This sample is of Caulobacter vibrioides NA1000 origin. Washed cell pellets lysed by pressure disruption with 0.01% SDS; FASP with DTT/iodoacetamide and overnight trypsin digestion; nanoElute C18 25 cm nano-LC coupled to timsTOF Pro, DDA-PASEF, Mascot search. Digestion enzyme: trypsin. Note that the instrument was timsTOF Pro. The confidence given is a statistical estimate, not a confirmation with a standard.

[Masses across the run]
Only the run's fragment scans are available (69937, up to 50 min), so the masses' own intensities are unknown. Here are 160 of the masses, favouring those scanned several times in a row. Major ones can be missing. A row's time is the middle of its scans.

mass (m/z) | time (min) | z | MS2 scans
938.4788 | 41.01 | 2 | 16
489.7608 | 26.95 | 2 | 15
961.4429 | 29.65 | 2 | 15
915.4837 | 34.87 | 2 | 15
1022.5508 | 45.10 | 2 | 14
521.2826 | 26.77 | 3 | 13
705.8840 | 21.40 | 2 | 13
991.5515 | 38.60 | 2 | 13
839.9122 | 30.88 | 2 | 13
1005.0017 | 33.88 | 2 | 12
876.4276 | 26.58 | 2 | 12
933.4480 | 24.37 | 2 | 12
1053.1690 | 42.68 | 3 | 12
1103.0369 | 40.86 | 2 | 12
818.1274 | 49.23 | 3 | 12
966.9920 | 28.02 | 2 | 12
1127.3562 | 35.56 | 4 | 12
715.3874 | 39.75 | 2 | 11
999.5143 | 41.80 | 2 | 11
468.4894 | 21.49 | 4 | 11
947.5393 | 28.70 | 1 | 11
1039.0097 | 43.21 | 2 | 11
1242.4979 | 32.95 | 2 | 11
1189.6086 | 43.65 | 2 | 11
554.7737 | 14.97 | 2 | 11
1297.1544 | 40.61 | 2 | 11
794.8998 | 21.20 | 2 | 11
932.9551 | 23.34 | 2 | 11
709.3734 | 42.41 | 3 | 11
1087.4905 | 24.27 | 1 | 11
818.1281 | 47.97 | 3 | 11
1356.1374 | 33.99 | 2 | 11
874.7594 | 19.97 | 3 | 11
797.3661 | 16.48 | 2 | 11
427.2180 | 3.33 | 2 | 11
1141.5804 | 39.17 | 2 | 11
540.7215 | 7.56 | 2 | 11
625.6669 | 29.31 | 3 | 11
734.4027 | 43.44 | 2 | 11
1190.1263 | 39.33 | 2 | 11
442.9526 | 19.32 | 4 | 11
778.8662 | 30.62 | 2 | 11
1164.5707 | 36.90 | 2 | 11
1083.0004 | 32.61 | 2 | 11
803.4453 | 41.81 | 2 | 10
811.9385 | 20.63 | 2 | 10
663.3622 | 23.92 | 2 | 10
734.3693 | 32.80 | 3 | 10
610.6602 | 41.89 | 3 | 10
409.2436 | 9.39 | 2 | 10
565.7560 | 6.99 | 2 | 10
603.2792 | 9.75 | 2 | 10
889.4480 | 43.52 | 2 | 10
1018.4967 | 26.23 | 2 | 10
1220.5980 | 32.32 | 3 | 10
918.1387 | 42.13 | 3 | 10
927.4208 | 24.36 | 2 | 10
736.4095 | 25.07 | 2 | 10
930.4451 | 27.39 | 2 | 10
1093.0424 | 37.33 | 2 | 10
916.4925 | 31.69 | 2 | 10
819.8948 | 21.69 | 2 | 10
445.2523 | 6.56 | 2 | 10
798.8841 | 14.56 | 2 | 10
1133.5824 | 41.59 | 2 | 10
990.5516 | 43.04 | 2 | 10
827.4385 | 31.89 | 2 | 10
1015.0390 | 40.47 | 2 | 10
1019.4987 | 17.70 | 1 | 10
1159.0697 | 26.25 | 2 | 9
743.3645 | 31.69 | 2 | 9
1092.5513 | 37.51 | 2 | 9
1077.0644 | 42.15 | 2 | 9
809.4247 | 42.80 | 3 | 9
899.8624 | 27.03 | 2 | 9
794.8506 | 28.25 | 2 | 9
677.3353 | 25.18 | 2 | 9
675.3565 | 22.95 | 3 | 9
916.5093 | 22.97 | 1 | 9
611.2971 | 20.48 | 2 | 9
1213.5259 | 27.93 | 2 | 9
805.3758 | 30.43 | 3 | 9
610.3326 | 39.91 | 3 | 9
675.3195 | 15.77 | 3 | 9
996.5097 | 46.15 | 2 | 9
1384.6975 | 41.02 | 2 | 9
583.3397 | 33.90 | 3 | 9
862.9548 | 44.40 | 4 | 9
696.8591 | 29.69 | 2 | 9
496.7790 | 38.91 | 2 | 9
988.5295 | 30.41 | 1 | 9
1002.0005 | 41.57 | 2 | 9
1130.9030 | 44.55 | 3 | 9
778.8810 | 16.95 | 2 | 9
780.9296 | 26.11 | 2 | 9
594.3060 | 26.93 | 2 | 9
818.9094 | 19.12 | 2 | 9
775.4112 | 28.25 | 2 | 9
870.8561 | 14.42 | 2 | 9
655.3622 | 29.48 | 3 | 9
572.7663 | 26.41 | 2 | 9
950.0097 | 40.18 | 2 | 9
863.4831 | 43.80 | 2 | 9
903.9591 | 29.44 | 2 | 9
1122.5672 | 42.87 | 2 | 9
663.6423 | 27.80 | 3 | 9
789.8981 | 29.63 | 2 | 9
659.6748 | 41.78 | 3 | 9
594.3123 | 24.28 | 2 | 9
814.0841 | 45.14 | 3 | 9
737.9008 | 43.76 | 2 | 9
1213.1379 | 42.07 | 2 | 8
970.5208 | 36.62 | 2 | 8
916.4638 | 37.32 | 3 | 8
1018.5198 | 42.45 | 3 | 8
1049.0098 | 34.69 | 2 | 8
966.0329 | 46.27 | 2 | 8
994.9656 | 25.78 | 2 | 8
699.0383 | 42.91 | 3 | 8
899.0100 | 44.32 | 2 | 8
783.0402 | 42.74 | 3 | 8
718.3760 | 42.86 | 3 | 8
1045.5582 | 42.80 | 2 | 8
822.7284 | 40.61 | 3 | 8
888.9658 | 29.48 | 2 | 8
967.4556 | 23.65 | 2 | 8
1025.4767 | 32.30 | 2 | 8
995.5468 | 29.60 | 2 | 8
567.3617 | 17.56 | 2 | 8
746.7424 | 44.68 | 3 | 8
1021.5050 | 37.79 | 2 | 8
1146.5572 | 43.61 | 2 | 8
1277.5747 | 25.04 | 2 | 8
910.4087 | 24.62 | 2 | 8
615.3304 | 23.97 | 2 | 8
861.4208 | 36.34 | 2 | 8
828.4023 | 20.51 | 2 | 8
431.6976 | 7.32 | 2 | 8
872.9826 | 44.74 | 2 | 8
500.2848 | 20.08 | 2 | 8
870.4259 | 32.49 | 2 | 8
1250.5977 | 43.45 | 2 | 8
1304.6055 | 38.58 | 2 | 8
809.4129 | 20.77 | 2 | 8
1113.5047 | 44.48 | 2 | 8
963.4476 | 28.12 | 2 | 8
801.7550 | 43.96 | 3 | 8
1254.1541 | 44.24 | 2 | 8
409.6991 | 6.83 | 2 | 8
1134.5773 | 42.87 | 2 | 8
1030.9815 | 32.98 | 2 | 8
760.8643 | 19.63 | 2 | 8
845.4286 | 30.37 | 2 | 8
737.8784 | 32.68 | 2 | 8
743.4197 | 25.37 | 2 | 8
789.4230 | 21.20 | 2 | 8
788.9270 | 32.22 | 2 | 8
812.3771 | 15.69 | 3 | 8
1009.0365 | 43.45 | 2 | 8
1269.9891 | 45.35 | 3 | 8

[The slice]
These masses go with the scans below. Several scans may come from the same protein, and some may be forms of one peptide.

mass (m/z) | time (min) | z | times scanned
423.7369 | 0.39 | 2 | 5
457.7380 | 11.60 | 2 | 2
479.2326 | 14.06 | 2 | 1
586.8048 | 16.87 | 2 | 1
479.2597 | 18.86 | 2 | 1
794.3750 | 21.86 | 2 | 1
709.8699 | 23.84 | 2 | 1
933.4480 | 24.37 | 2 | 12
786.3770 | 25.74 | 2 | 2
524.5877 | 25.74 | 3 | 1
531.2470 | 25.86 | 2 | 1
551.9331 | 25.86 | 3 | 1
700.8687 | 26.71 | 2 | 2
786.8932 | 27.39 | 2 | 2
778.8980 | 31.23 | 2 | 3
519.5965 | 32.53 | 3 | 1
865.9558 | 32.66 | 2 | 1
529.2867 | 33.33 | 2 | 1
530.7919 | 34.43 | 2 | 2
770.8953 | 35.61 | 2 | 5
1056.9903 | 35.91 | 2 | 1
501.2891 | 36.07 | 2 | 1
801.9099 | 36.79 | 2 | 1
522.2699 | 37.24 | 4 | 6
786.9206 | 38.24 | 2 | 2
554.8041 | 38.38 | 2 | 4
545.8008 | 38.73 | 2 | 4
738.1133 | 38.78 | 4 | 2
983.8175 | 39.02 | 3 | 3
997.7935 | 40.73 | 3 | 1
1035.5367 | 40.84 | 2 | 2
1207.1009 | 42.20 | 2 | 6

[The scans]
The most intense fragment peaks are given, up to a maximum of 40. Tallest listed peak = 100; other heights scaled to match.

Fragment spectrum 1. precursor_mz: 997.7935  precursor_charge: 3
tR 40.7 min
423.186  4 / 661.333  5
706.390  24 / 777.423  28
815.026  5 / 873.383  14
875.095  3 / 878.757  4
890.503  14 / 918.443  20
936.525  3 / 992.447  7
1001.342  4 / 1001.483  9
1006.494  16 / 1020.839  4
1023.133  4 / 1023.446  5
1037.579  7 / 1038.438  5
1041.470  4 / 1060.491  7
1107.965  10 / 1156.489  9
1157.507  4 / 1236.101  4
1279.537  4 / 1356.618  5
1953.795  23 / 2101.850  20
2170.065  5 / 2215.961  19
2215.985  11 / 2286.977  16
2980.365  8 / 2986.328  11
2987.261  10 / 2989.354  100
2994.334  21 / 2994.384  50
Top candidate: LHQYSEDPDAPVENDDEFIAGDVFIR [60%] or anything else [40%]
Assignments: y6+ 706.390, y7+ 777.423, b7+ 873.383, y8+ 890.503, y16++ 918.443, y9+ 1037.579, b19++ 1107.965, b10+ 1156.489, b18+ 2101.850, y20-H2O+ 2215.985

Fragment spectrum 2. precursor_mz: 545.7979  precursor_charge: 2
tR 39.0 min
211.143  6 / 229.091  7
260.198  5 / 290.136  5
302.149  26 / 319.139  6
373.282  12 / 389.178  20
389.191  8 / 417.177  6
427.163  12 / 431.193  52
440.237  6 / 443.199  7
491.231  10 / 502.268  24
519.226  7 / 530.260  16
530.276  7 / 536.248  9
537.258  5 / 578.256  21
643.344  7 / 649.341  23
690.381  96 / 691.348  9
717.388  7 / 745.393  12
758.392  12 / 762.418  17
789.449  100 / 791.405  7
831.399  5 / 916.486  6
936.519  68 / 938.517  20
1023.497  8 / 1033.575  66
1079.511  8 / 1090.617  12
Top candidate: GPFVD(-18.01)GYLLK [85%] or anything else [15%]
Assignments: y2+ 260.198, b3+ 302.149, y3+ 373.282, int. VD(-18.01)GY 417.177, int. D(-18.01)GYL 431.193, y6+ 690.381, y7+ 789.449, b8+ 831.399, y8+ 936.519, y9+ 1033.575

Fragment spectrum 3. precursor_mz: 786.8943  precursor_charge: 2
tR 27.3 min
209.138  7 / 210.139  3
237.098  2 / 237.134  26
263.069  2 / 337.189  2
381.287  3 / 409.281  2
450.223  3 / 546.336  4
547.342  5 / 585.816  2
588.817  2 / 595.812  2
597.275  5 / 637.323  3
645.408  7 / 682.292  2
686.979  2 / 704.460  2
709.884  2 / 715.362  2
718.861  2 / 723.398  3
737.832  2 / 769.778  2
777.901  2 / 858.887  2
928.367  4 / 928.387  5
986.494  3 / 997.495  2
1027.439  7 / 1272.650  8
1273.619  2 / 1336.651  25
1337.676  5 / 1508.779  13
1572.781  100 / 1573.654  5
Top candidate: HVPVLVSEDM(+15.99)VGM(+15.99)K [90%]
Assignments: a2+ 209.138, b2+ 237.134, int. VPVL 409.281, b5+ 546.336, y5+ 597.275, b6+ 645.408, precursor-H2O++ 777.901, y8+ 928.367, y9+ 1027.439, y12-CH4SO+ 1272.650, y12+ 1336.651, precursor+ 1572.781

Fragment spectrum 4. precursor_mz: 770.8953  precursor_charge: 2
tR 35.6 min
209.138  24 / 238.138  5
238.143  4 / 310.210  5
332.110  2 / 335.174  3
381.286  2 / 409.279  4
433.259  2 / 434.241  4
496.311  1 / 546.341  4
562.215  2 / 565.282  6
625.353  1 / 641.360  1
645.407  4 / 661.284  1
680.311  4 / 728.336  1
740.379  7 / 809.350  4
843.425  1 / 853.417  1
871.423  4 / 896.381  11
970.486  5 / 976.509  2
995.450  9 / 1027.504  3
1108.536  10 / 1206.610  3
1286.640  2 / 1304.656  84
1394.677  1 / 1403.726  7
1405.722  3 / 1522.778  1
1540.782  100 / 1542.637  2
Compared with scan 3, the neutral mass is about 32.00 Da lighter. Shared peaks include that scan's b5+ and b6+. Shifted by that mass: that scan's y5+ to 565.282, y8+ to 896.381, y9+ to 995.450, y12+ to 1304.656.
Top candidate: HVPVLVSEDMVGMK [99%]
Assignments: a2+ 209.138, int. PVL 310.210, int. SED 332.110, y3+ 335.174, int. VPVL 409.279, b4+ 433.259, y4+ 434.241, int. PVLVS 496.311, b5+ 546.341, y5+ 565.282, int. PVLVSE 625.353, b6+ 645.407, y6+ 680.311, y7+ 809.350, y8+ 896.381, b9+ 976.509, y9+ 995.450, y10+ 1108.536, b11+ 1206.610, y12-H2O+ 1286.640, y12+ 1304.656, b13+ 1394.677, y13+ 1403.726, precursor+ 1540.782

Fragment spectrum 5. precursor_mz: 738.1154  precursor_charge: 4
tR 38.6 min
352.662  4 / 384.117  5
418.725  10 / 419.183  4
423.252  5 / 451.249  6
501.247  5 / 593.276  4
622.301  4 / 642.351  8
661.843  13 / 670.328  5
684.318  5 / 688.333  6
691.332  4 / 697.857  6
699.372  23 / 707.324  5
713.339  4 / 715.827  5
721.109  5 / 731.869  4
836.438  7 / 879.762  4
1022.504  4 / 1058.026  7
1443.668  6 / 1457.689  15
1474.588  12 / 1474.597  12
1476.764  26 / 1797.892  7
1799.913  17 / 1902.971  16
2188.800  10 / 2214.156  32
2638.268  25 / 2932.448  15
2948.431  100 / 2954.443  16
Top candidate: ALQHGYFTEHGTTLAGLMANHGIEPQR [90%]
Assignments: y7++ 418.725, y5+ 642.351, y12++ 661.843, b6+ 670.328, y6+ 699.372, b13-H2O++ 713.339, y7+ 836.438, y24+++ 879.762, y20-H2O++ 1058.026, b13+ 1443.668, b17+ 1797.892, y18+ 1902.971

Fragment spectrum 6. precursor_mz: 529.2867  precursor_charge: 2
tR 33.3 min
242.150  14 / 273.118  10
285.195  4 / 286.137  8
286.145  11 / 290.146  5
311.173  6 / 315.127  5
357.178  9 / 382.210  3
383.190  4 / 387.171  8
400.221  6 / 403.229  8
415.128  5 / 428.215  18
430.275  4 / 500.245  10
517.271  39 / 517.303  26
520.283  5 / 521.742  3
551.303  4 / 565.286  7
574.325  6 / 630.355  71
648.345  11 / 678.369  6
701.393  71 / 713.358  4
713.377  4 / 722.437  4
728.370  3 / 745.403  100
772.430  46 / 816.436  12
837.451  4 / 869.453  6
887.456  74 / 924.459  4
Top candidate: GLDAALNIDR [99%]
Assignments: y2-NH3+ 273.118, b3+ 286.137, y2+ 290.146, b4+ 357.178, a5+ 400.221, y3+ 403.229, b5+ 428.215, y4-NH3+ 500.245, y4+ 517.271, precursor-H2O++ 520.283, y5+ 630.355, y6+ 701.393, y7+ 772.430, y8-H2O+ 869.453, y8+ 887.456

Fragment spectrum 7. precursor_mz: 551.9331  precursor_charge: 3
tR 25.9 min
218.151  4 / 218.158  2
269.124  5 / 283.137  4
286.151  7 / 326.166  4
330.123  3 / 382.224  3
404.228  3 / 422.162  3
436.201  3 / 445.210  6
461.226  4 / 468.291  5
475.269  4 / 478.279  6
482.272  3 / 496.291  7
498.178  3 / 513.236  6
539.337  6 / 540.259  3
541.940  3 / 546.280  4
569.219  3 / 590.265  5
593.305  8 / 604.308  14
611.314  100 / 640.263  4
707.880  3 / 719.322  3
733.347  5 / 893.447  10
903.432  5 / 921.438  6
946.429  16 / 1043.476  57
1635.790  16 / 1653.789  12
Top candidate: ERPIDPGS(-18.01)SEEAWAK [45%] or ERPIDPGSS(-18.01)EEAWAK [45%]
These differ only in where the modification sits.
Assignments (best match): y2+ 218.151, b2-NH3+ 269.124, b2+ 286.151, y3+ 404.228, y8-H2O++ 436.201, y8++ 445.210, b9++ 461.226, a4+ 468.291, y4+ 475.269, b4-H2O+ 478.279, int. RPID 482.272, b4+ 496.291, y10-H2O++ 513.236, int. PGS(-18.01)SEE 569.219, b11++ 590.265, b5-H2O+ 593.305, y5+ 604.308, b5+ 611.314, y6+ 733.347, a9+ 893.447, b9-H2O+ 903.432, b9+ 921.438, y9+ 946.429, y10+ 1043.476, precursor+ 1653.789

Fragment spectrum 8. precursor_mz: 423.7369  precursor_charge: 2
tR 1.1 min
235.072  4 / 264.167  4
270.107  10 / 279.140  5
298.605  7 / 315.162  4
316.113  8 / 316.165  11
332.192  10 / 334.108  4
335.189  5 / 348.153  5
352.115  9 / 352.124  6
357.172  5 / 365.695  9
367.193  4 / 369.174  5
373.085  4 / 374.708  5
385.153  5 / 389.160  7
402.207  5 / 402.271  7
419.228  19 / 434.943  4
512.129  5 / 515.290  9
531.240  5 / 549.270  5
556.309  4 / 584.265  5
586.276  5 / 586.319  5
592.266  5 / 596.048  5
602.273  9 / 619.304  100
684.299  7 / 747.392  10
Top candidate: VKAESANK [99%]
Assignments: y3-NH3+ 315.162, y3+ 332.192, y7-NH3++ 365.695, y4+ 419.228, b5+ 515.290, y5-NH3+ 531.240, b6+ 586.319, y6-NH3+ 602.273, y6+ 619.304, y7+ 747.392

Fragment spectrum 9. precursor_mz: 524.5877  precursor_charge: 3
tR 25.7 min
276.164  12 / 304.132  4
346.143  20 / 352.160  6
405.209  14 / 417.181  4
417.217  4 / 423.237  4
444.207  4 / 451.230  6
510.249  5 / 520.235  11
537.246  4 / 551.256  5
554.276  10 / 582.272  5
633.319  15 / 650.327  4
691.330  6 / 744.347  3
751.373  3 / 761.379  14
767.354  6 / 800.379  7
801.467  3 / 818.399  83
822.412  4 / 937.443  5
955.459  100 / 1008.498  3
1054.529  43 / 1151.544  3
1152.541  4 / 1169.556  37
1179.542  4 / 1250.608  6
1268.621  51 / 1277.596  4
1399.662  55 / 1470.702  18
Top candidate: TAMVDVHGQLDETR [99%]
Assignments: y2+ 276.164, b3+ 304.132, int. MVD 346.143, int. DVH 352.160, y3+ 405.209, int. AMVD 417.181, int. VDVH 451.230, y4+ 520.235, y5+ 633.319, y12-H2O++ 691.330, y6-NH3+ 744.347, y6+ 761.379, y7+ 818.399, y8-H2O+ 937.443, y8+ 955.459, y9+ 1054.529, y10-H2O+ 1151.544, y10-H2O+ M+1 1152.541, y10+ 1169.556, y11-H2O+ 1250.608, y11+ 1268.621, y12+ 1399.662, y13+ 1470.702

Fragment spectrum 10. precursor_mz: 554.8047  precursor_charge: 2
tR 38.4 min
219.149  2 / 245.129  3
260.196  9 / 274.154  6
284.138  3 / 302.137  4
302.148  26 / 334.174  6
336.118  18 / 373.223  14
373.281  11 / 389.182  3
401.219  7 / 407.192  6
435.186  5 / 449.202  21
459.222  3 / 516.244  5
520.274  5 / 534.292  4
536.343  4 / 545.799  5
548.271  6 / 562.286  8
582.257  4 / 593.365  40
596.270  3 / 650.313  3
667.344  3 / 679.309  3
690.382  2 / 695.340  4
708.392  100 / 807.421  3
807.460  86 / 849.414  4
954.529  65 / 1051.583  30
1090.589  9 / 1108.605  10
Against scan 2, the neutral mass is about 18.01 Da heavier. Recurring here: scan 2's b3+, y2+ and y3+. Shifted by that mass: scan 2's b8+ to 849.414, y6+ to 708.392, y7+ to 807.460, y8+ to 954.529, y9+ to 1051.583.
Top candidate: GPFVDGYLLK [99%]
Assignments: int. PF 245.129, y2+ 260.196, a3+ 274.154, b3-H2O+ 284.138, b3+ 302.148, int. GYL 334.174, int. DGY 336.118, a4+ 373.223, y3+ 373.281, b4+ 401.219, int. VDGY 435.186, int. DGYL 449.202, int. PFVD 459.222, b5+ 516.244, y4+ 536.343, precursor-H2O++ 545.799, y5+ 593.365, int. PFVDGY 679.309, y6-H2O+ 690.382, y6+ 708.392, y7+ 807.460, b8+ 849.414, y8+ 954.529, y9+ 1051.583, precursor+ 1108.605

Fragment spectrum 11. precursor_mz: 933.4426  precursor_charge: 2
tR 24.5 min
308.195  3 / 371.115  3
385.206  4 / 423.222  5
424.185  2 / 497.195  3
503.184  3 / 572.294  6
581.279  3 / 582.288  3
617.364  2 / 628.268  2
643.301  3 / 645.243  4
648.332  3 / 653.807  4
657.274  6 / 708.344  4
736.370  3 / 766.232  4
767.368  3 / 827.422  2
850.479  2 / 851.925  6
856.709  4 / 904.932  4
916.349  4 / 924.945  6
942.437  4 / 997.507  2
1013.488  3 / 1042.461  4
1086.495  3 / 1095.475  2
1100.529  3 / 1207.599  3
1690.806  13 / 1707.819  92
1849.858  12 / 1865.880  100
Top candidate: no reliable match

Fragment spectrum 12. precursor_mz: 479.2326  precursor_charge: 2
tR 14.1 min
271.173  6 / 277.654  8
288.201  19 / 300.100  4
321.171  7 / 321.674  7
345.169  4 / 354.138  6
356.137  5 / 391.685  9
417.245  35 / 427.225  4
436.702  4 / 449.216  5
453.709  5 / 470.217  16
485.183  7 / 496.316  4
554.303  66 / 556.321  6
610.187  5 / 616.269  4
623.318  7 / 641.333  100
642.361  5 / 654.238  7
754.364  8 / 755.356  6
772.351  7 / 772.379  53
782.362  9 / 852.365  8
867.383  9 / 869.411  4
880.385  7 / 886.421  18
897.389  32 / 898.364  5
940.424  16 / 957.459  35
Top candidate: ANMSHELR [70%] or ANMSHEIR [30%]
The sequence fits with Ile and with Leu.
Assignments (best match): y2-NH3+ 271.173, y4++ 277.654, y2+ 288.201, b3-NH3+ 300.100, y5++ 321.171, int. SHE 354.138, int. MSH 356.137, y3+ 417.245, int. MSHE 485.183, y4+ 554.303, y5-H2O+ 623.318, y5+ 641.333, y6-H2O+ 754.364, y6-NH3+ 755.356, y6+ 772.379, y7+ 886.421, precursor+ 957.459

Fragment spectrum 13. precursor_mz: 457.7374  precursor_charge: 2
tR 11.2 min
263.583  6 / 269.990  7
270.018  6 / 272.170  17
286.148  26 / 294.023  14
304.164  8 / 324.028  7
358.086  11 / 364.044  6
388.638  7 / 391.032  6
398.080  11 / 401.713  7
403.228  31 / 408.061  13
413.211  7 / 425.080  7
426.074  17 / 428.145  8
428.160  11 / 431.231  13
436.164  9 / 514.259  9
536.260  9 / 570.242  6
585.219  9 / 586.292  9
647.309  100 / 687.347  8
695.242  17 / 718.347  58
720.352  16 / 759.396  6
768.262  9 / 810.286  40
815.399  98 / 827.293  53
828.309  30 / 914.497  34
Top candidate: VPASEQGAR [99%]
Assignments: y3-NH3+ 286.148, y4+ 431.231, y6+ 647.309, y7+ 718.347, y8+ 815.399

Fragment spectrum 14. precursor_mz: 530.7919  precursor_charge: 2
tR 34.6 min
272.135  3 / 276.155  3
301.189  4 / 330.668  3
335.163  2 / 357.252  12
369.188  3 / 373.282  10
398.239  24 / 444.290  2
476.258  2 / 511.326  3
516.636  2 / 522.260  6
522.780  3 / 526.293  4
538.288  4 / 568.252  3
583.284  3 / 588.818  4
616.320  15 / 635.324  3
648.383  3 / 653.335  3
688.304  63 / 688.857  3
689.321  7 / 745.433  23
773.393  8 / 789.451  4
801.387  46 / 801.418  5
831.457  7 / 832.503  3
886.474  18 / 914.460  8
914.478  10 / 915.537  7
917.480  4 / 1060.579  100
Top candidate: RDPFGDLIK [98%]
Assignments: b2+ 272.135, b3+ 369.188, y3+ 373.282, b6+ 688.304, a7+ 773.393, y7+ 789.451, b7+ 801.387, y8-H2O+ 886.474, b8+ 914.478, precursor+ 1060.579

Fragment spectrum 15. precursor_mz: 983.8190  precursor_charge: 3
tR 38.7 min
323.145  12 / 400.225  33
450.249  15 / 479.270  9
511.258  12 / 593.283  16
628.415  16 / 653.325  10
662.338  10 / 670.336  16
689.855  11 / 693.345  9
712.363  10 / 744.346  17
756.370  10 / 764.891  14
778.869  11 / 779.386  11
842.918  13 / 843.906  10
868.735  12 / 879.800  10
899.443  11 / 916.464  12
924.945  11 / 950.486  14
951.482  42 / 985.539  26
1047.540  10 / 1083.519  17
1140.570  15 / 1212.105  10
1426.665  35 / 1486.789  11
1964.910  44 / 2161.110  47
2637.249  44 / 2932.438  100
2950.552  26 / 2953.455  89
Top candidate: ALQHGYFTEHGTTLAGLMANHGIEPQR [90%]
Assignments: int. QHG 323.145, y3+ 400.225, b4+ 450.249, y9++ 511.258, y12-NH3++ 653.325, b6+ 670.336, b14++ 778.869, b16++ 842.918, b17++ 899.443, y8+ 950.486, y21++ 1140.570, b13-NH3+ 1426.665, y24+ 2637.249

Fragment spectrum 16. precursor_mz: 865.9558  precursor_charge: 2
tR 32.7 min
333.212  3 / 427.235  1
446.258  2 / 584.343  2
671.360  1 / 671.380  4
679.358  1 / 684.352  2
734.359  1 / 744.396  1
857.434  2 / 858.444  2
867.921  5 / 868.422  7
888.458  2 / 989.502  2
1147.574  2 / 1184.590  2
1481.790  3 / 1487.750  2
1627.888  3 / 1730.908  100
Top candidate: KDLNLSATFGHDVSVK [90%]
Assignments: y3+ 333.212, b5+ 584.343, b6+ 671.380, b14-H2O++ 734.359, y14++ 744.396, precursor-NH3++ 857.434, y8+ 888.458, y9+ 989.502, y11+ 1147.574, b11+ 1184.590, precursor+ 1730.908

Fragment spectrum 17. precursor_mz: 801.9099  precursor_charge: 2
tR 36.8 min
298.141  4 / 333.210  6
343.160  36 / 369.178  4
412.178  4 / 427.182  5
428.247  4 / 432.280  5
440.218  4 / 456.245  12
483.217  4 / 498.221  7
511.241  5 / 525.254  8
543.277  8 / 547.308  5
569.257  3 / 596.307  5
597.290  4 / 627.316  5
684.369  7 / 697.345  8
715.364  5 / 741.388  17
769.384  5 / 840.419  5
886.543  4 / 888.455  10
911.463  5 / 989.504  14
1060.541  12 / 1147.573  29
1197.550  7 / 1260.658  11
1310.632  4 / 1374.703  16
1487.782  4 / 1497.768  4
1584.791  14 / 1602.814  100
Compared with scan 16, the neutral mass is about 128.09 Da lighter. Recurring here: that scan's y3+, y8+, y9+ and y11+. Shifted by that mass: scan 16's b5+ to 456.245 (b4+ here), b6+ to 543.277 (b5+ here).
Top candidate: DLNLSATFGHDVSVK [99%]
Assignments: y3+ 333.210, b3+ 343.160, a4+ 428.247, y4+ 432.280, b4+ 456.245, b5+ 543.277, y5+ 547.308, b6-H2O+ 596.307, b6-NH3+ 597.290, y6+ 684.369, b7-H2O+ 697.345, b7+ 715.364, y7+ 741.388, y8+ 888.455, y9+ 989.504, y10+ 1060.541, y11+ 1147.573, y12+ 1260.658, y13+ 1374.703, y14+ 1487.782, precursor+ 1602.814

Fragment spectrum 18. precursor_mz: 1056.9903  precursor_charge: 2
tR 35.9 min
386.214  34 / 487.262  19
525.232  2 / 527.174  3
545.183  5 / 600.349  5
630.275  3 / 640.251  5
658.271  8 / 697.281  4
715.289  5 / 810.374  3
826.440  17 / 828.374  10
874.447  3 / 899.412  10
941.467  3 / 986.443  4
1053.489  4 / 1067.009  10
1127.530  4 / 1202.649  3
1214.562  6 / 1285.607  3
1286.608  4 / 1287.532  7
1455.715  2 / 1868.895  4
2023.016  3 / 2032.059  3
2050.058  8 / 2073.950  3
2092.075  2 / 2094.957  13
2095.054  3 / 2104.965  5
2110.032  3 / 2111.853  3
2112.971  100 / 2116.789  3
Top candidate: DEGQDLGLASDADPELTPGGR [99%]
Assignments: y4+ 386.214, y5+ 487.262, b5-H2O+ 527.174, b5+ 545.183, y6+ 600.349, a6+ 630.275, b6-H2O+ 640.251, b6+ 658.271, b7-H2O+ 697.281, b7+ 715.289, y8+ 826.440, b8+ 828.374, b9+ 899.412, y9+ 941.467, b10+ 986.443, y11+ 1127.530, y12+ 1214.562, y13+ 1285.607, y13+ M+1 1286.608, b13+ 1287.532, y15+ 1455.715, y19+ 1868.895, precursor+ 2112.971

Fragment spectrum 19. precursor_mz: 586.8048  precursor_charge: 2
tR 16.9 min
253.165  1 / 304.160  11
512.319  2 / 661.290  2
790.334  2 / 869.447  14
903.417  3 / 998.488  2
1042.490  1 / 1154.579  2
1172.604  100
Top candidate: IRIEGNADER [99%]
Assignments: b2-NH3+ 253.165, y2+ 304.160, b4+ 512.319, y6+ 661.290, y7+ 790.334, b8+ 869.447, y8+ 903.417, b9+ 998.488, y9-NH3+ 1042.490, precursor+ 1172.604

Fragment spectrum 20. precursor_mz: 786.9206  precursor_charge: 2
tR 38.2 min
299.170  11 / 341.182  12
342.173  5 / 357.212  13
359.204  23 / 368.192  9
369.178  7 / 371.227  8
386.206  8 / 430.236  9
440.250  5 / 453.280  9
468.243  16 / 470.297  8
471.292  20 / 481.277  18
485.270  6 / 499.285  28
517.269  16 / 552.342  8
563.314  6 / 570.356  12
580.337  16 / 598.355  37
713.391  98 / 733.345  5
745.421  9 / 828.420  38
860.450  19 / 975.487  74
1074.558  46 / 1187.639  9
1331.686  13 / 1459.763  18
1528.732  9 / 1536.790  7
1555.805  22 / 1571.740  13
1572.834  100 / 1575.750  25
Top candidate: LQGSLVFDPVSAPSR [99%]
Assignments: b3+ 299.170, y3-NH3+ 342.173, int. GSLV 357.212, y3+ 359.204, b4-H2O+ 368.192, b4-NH3+ 369.178, b4+ 386.206, y4+ 430.236, a5+ 471.292, b5-H2O+ 481.277, b5+ 499.285, y5+ 517.269, a6+ 570.356, b6-H2O+ 580.337, b6+ 598.355, y7+ 713.391, b7+ 745.421, y8+ 828.420, b8+ 860.450, y9+ 975.487, y10+ 1074.558, y11+ 1187.639, y13+ 1331.686, y14+ 1459.763, precursor+ 1572.834

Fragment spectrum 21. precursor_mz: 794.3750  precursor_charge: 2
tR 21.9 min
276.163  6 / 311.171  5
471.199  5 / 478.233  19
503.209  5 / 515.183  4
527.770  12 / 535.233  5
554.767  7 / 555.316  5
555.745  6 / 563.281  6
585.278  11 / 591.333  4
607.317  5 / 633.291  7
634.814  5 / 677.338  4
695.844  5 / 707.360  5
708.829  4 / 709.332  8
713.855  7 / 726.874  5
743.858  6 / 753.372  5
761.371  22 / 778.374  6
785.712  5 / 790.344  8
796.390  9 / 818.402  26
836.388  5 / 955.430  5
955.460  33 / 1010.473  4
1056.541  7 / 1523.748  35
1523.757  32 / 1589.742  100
Compared with scan 9, this peptide measures about 15.99 Da heavier. Shared peaks include that scan's y2+, y6+, y7+ and y8+.
Top candidate: TAM(+15.99)VDVHGQLDETR [99%]
Assignments: y2+ 276.163, y8++ 478.233, y4-NH3+ 503.209, y9++ 527.770, y10++ 585.278, b6+ 633.291, y11++ 634.814, y13++ 743.858, y6+ 761.371, y7+ 818.402, b9+ 955.430, y8+ 955.460

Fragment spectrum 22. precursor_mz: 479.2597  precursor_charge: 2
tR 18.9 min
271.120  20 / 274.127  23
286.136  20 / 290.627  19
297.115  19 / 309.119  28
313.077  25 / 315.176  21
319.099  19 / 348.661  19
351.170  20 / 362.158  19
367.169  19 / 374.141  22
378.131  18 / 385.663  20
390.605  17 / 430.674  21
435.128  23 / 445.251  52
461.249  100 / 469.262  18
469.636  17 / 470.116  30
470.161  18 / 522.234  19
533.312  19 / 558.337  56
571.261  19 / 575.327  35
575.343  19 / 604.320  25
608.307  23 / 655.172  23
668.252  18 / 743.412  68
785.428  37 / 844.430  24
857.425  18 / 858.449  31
Top candidate: VDANLAAQR [99%]
Assignments: b3+ 286.136, y4+ 445.251, y5+ 558.337, y7+ 743.412, y8+ 858.449

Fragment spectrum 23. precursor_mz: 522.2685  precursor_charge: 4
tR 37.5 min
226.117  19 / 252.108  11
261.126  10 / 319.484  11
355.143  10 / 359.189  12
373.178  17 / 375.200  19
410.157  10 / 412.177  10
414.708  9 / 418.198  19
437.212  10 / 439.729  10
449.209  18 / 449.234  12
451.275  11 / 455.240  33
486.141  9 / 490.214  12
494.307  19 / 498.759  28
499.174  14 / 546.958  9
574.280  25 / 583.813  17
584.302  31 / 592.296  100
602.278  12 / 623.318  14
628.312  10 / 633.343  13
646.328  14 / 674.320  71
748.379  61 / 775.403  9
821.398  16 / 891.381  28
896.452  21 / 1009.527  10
Top candidate: STIM(+15.99)PQFVGLTFGVHNGHK [90%]
Assignments: int. HN 252.108, int. IM(+15.99) 261.126, b4+ 449.209, y4+ 455.240, y9++ 498.759, y11++ 583.813, y5+ 592.296, y12++ 633.343, a6+ 646.328, b6+ 674.320, y7+ 748.379, b7+ 821.398

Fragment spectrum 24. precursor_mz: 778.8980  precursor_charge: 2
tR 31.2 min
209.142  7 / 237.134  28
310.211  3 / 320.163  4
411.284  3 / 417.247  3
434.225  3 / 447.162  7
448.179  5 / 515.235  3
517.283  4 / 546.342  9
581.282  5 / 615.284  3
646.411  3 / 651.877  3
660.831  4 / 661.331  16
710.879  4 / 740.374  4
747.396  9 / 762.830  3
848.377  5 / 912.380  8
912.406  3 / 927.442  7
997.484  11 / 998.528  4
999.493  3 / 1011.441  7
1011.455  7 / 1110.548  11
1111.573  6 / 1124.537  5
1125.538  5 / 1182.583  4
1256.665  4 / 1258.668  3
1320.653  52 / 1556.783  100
Relative to scan 3, the neutral mass is about 15.99 Da lighter. Recurring here: that scan's b2+ and b5+. Moved by the same mass: that scan's y5+ to 581.282, y8+ to 912.380, y9+ to 1011.455, y12+ to 1320.653.
Top candidate: HVPVLVSEDMVGM(+15.99)K [50%] or HVPVLVSEDM(+15.99)VGMK [40%]
These differ only in where the modification sits.
Assignments (best match): a2+ 209.142, b2+ 237.134, int. PVL 310.211, y8-NH3++ 448.179, y5-CH4SO+ 517.283, b5+ 546.342, y5+ 581.282, y12++ 660.831, y8+ 912.380, y9+ 1011.455, y10+ 1124.537, y10+ M+1 1125.538, y12-CH4SO+ 1256.665, y12+ 1320.653, precursor+ 1556.783

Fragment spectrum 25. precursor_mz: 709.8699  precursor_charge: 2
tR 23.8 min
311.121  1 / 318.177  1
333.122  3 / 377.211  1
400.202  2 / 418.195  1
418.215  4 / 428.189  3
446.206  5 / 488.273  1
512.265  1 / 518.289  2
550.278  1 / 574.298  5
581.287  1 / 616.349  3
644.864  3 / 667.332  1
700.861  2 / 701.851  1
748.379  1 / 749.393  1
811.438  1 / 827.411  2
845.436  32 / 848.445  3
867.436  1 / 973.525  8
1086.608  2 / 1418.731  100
Top candidate: MGGSLKPIEETTR [90%]
Assignments: b4+ 333.122, y3+ 377.211, b5-H2O+ 428.189, b5+ 446.206, b6+ 574.298, precursor-H2O++ 700.861, y6+ 748.379, y7-H2O+ 827.411, y7+ 845.436, y8+ 973.525, y9+ 1086.608, precursor+ 1418.731

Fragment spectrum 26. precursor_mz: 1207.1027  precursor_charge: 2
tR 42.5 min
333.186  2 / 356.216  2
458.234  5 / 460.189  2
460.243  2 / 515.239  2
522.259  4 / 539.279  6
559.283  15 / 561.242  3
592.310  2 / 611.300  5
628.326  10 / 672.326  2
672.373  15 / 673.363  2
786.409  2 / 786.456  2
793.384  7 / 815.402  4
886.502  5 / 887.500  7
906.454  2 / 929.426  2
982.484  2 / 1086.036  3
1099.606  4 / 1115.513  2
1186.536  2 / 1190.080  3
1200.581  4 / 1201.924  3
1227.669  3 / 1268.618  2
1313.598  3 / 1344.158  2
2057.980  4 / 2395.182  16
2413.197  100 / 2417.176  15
Top candidate: ELISNAWDADAQNVTILTDAPR [99%]
Assignments: b3+ 356.216, y4+ 458.234, b5-H2O+ 539.279, y5+ 559.283, b6-NH3+ 611.300, b6+ 628.326, y6+ 672.373, y8+ 886.502, b8+ 929.426, y20++ 1086.036, y10+ 1099.606, b10+ 1115.513, b11+ 1186.536, y11+ 1227.669, y19+ 2057.980, precursor+ 2413.197

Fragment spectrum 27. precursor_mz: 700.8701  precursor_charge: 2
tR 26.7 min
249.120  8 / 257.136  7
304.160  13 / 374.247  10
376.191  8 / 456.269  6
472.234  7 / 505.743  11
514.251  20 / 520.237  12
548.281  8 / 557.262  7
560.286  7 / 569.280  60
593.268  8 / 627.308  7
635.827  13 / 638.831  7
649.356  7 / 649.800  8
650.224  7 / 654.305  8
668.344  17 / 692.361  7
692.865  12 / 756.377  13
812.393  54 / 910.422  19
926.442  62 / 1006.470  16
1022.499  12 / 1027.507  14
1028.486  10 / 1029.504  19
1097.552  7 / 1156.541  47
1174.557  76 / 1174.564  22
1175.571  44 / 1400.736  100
Top candidate: LIFTNGSVGHAER [99%]
Assignments: y2+ 304.160, b3+ 374.247, y10-NH3++ 505.743, y10++ 514.251, y5+ 569.280, y6+ 668.344, precursor-NH3++ 692.361, y8+ 812.393, y9+ 926.442, y10+ 1027.507, b11+ 1097.552, y11-H2O+ 1156.541, y11+ 1174.557, y11+ M+1 1175.571

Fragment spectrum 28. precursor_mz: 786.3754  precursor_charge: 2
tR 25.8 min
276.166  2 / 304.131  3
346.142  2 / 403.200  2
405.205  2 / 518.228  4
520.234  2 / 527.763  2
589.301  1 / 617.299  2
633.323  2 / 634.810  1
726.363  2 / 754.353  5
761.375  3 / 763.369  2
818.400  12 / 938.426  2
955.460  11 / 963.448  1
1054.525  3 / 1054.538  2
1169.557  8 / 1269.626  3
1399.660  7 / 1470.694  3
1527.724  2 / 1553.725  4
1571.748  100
The same neutral mass as scan 9, in a different charge state and at about the same time. The peaks in common include scan 9's y5+, y6+, y7+, y8+, y9+, y10+, y12+ and y13+.
Top candidate: TAMVDVHGQLDETR [99%]
Assignments: y2+ 276.166, b3+ 304.131, int. MVD 346.142, b4+ 403.200, y3+ 405.205, b5+ 518.228, y4+ 520.234, y9++ 527.763, a6+ 589.301, b6+ 617.299, y5+ 633.323, y11++ 634.810, a7+ 726.363, b7+ 754.353, y6+ 761.375, y7+ 818.400, y8-NH3+ 938.426, y8+ 955.460, y9+ 1054.525, y10+ 1169.557, y12+ 1399.660, y13+ 1470.694, precursor+ 1571.748

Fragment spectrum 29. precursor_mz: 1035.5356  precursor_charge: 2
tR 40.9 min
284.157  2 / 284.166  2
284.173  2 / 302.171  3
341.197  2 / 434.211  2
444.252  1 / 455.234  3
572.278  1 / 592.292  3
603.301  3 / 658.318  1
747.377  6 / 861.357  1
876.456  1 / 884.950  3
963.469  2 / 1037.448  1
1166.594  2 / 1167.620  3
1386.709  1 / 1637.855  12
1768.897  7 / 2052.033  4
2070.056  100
Compared with scan 23, the neutral mass is about 15.99 Da lighter. The peaks in common include scan 23's y4+ and y5+. Shifted by that mass: scan 23's b6+ to 658.318.
Top candidate: STIMPQFVGLTFGVHNGHK [90%]
Assignments: b3-H2O+ 284.157, y2+ 284.173, b3+ 302.171, y3+ 341.197, y4+ 455.234, y5+ 592.292, b6+ 658.318, y16++ 884.950, y11+ 1166.594, y15+ 1637.855, y16+ 1768.897, precursor+ 2070.056

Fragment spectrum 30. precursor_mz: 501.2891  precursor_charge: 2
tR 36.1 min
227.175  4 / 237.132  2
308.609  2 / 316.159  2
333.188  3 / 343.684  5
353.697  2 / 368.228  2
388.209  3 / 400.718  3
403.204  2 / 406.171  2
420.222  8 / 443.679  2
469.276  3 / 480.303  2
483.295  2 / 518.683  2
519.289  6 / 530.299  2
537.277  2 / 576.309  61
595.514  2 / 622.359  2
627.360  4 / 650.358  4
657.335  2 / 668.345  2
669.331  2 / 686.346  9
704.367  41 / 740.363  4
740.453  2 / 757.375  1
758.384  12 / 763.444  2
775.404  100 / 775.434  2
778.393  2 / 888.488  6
Top candidate: LIAQGVSSAR [99%]
Assignments: b2+ 227.175, y3-NH3+ 316.159, y3+ 333.188, y7-H2O++ 343.684, y8++ 388.209, y4+ 420.222, b5+ 483.295, y5+ 519.289, y6+ 576.309, y7+ 704.367, y8-NH3+ 758.384, y8+ 775.404, y9+ 888.488

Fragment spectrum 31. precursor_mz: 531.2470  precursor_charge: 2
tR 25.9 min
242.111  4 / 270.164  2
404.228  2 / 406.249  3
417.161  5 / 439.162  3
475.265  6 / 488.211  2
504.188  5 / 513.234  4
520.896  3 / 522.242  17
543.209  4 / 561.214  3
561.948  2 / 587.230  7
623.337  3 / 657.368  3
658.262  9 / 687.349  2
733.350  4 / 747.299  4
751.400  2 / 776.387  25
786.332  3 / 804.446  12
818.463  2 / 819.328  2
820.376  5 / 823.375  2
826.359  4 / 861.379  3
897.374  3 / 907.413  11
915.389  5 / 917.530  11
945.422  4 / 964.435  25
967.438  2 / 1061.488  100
Top candidate: PGSSEEAWAK [99%]
Assignments: b3+ 242.111, y3+ 404.228, int. SEEA 417.161, y4+ 475.265, precursor-H2O++ 522.242, b6+ 587.230, b7+ 658.262, y6+ 733.350, y7+ 820.376, b9-H2O+ 897.374, y8+ 907.413, b9+ 915.389, y9+ 964.435, precursor+ 1061.488

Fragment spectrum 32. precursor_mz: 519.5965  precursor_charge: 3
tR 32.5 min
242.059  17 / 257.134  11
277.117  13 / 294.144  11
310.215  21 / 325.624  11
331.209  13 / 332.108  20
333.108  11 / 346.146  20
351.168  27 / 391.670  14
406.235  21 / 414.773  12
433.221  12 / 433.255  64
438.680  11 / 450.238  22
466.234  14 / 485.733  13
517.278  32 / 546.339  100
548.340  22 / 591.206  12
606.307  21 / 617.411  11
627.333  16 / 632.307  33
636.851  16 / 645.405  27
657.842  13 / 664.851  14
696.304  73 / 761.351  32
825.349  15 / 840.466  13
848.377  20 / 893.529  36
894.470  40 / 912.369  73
Compared with scan 3, the neutral mass is about 16.01 Da lighter. The peaks in common include scan 3's b5+ and b6+. Moved by the same mass: scan 3's y8+ to 912.369.
Top candidate: HVPVLVSEDMVGM(+15.99)K [99%]
Assignments: y2-NH3+ 277.117, y2+ 294.144, int. SED 332.108, y3+ 351.168, b4+ 433.255, y4+ 450.238, y5-CH4SO+ 517.278, b5+ 546.339, a6+ 617.411, y6-CH4SO+ 632.307, b6+ 645.405, y6+ 696.304, y7-CH4SO+ 761.351, y7+ 825.349, y8-CH4SO+ 848.377, y8+ 912.369

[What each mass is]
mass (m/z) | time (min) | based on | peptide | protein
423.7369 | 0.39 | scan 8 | VKAESANK | pleC
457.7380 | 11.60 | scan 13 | VPASEQGAR | pleC
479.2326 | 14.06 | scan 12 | ANMSHELR (I or L uncertain) | pleC (or a close relative)
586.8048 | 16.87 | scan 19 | IRIEGNADER | pal
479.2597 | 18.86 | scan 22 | VDANLAAQR | pleC
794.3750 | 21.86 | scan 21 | TAM(+15.99)VDVHGQLDETR | Uncharacterized protein (A0A0H3CBB1)
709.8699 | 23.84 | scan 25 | MGGSLKPIEETTR | Uncharacterized protein (A0A0H3CBB1)
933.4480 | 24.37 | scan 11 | unlabelled | -
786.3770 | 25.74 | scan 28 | TAMVDVHGQLDETR | Uncharacterized protein (A0A0H3CBB1)
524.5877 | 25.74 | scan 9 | TAMVDVHGQLDETR | Uncharacterized protein (A0A0H3CBB1)
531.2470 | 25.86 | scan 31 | PGSSEEAWAK | pal
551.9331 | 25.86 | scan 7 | ERPIDPGS(-18.01)SEEAWAK (site uncertain) | pal
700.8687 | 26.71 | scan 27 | LIFTNGSVGHAER | Pyrimidine 5'-nucleotidase family protein (A0A0H3C5K2)
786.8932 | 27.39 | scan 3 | HVPVLVSEDM(+15.99)VGM(+15.99)K | rpsS
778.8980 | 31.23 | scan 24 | HVPVLVSEDMVGM(+15.99)K (site uncertain) | rpsS
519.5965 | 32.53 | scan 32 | HVPVLVSEDMVGM(+15.99)K | rpsS
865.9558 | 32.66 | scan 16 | KDLNLSATFGHDVSVK | Uncharacterized protein (A0A0H3CBB1)
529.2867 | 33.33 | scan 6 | GLDAALNIDR | HATPase superfamily protein (A0A0H3C7A1)
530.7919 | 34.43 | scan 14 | RDPFGDLIK | pleC
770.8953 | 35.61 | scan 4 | HVPVLVSEDMVGMK | rpsS
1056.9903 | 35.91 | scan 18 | DEGQDLGLASDADPELTPGGR | HATPase superfamily protein (A0A0H3C7A1)
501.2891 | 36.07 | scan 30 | LIAQGVSSAR | pal
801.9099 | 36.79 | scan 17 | DLNLSATFGHDVSVK | Uncharacterized protein (A0A0H3CBB1)
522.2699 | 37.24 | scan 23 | STIM(+15.99)PQFVGLTFGVHNGHK | rpsS
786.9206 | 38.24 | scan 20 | LQGSLVFDPVSAPSR | HATPase superfamily protein (A0A0H3C7A1)
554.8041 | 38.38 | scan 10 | GPFVDGYLLK | rpsS
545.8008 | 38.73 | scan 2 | GPFVD(-18.01)GYLLK | rpsS
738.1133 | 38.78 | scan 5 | ALQHGYFTEHGTTLAGLMANHGIEPQR | Pyrimidine 5'-nucleotidase family protein (A0A0H3C5K2)
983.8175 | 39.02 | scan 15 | ALQHGYFTEHGTTLAGLMANHGIEPQR | Pyrimidine 5'-nucleotidase family protein (A0A0H3C5K2)
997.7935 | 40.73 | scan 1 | LHQYSEDPDAPVENDDEFIAGDVFIR (uncertain) | HATPase superfamily protein (A0A0H3C7A1), if the peptide is right
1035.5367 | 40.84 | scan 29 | STIMPQFVGLTFGVHNGHK | rpsS
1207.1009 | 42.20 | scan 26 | ELISNAWDADAQNVTILTDAPR | HATPase superfamily protein (A0A0H3C7A1)

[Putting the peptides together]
- Scans 2, 3, 4, 10, 23, 24, 29 and 32: 3 peptides of Small ribosomal subunit protein uS19 (rpsS, B8H4D8). These scans cover residues 8-17 and 38-70 of its 92 residues.
- Scans 5, 15 and 27: 2 peptides of Pyrimidine 5'-nucleotidase family protein (CCNA_00284, A0A0H3C5K2). These scans cover residues 51-77 and 108-120 of its 221 residues.
- Scans 6, 18, 20 and 26: 4 peptides of HATPase superfamily protein (CCNA_01083, A0A0H3C7A1). These scans cover residues 60-81, 114-134, 506-515 and 601-615 of its 663 residues. Scan 1 may belong here too.
- Scans 7, 19, 30 and 31: 4 peptides of Peptidoglycan-associated lipoprotein (pal, A0A0H3CC28). These scans cover residues 113-122, 143-152 and 161-175 of its 188 residues.
- Scans 8, 12, 13, 14 and 22: 5 peptides of Non-motile and phage-resistance protein (pleC, P37894). These scans cover residues 77-85, 397-405, 592-599, 606-613 and 748-756 of its 842 residues. 1 of the peptides could also come from a close relative.
- Scans 9, 16, 17, 21, 25 and 28: 4 peptides of Uncharacterized protein (CCNA_03325, A0A0H3CBB1). These scans cover residues 40-55, 68-81 and 90-102 of its 108 residues.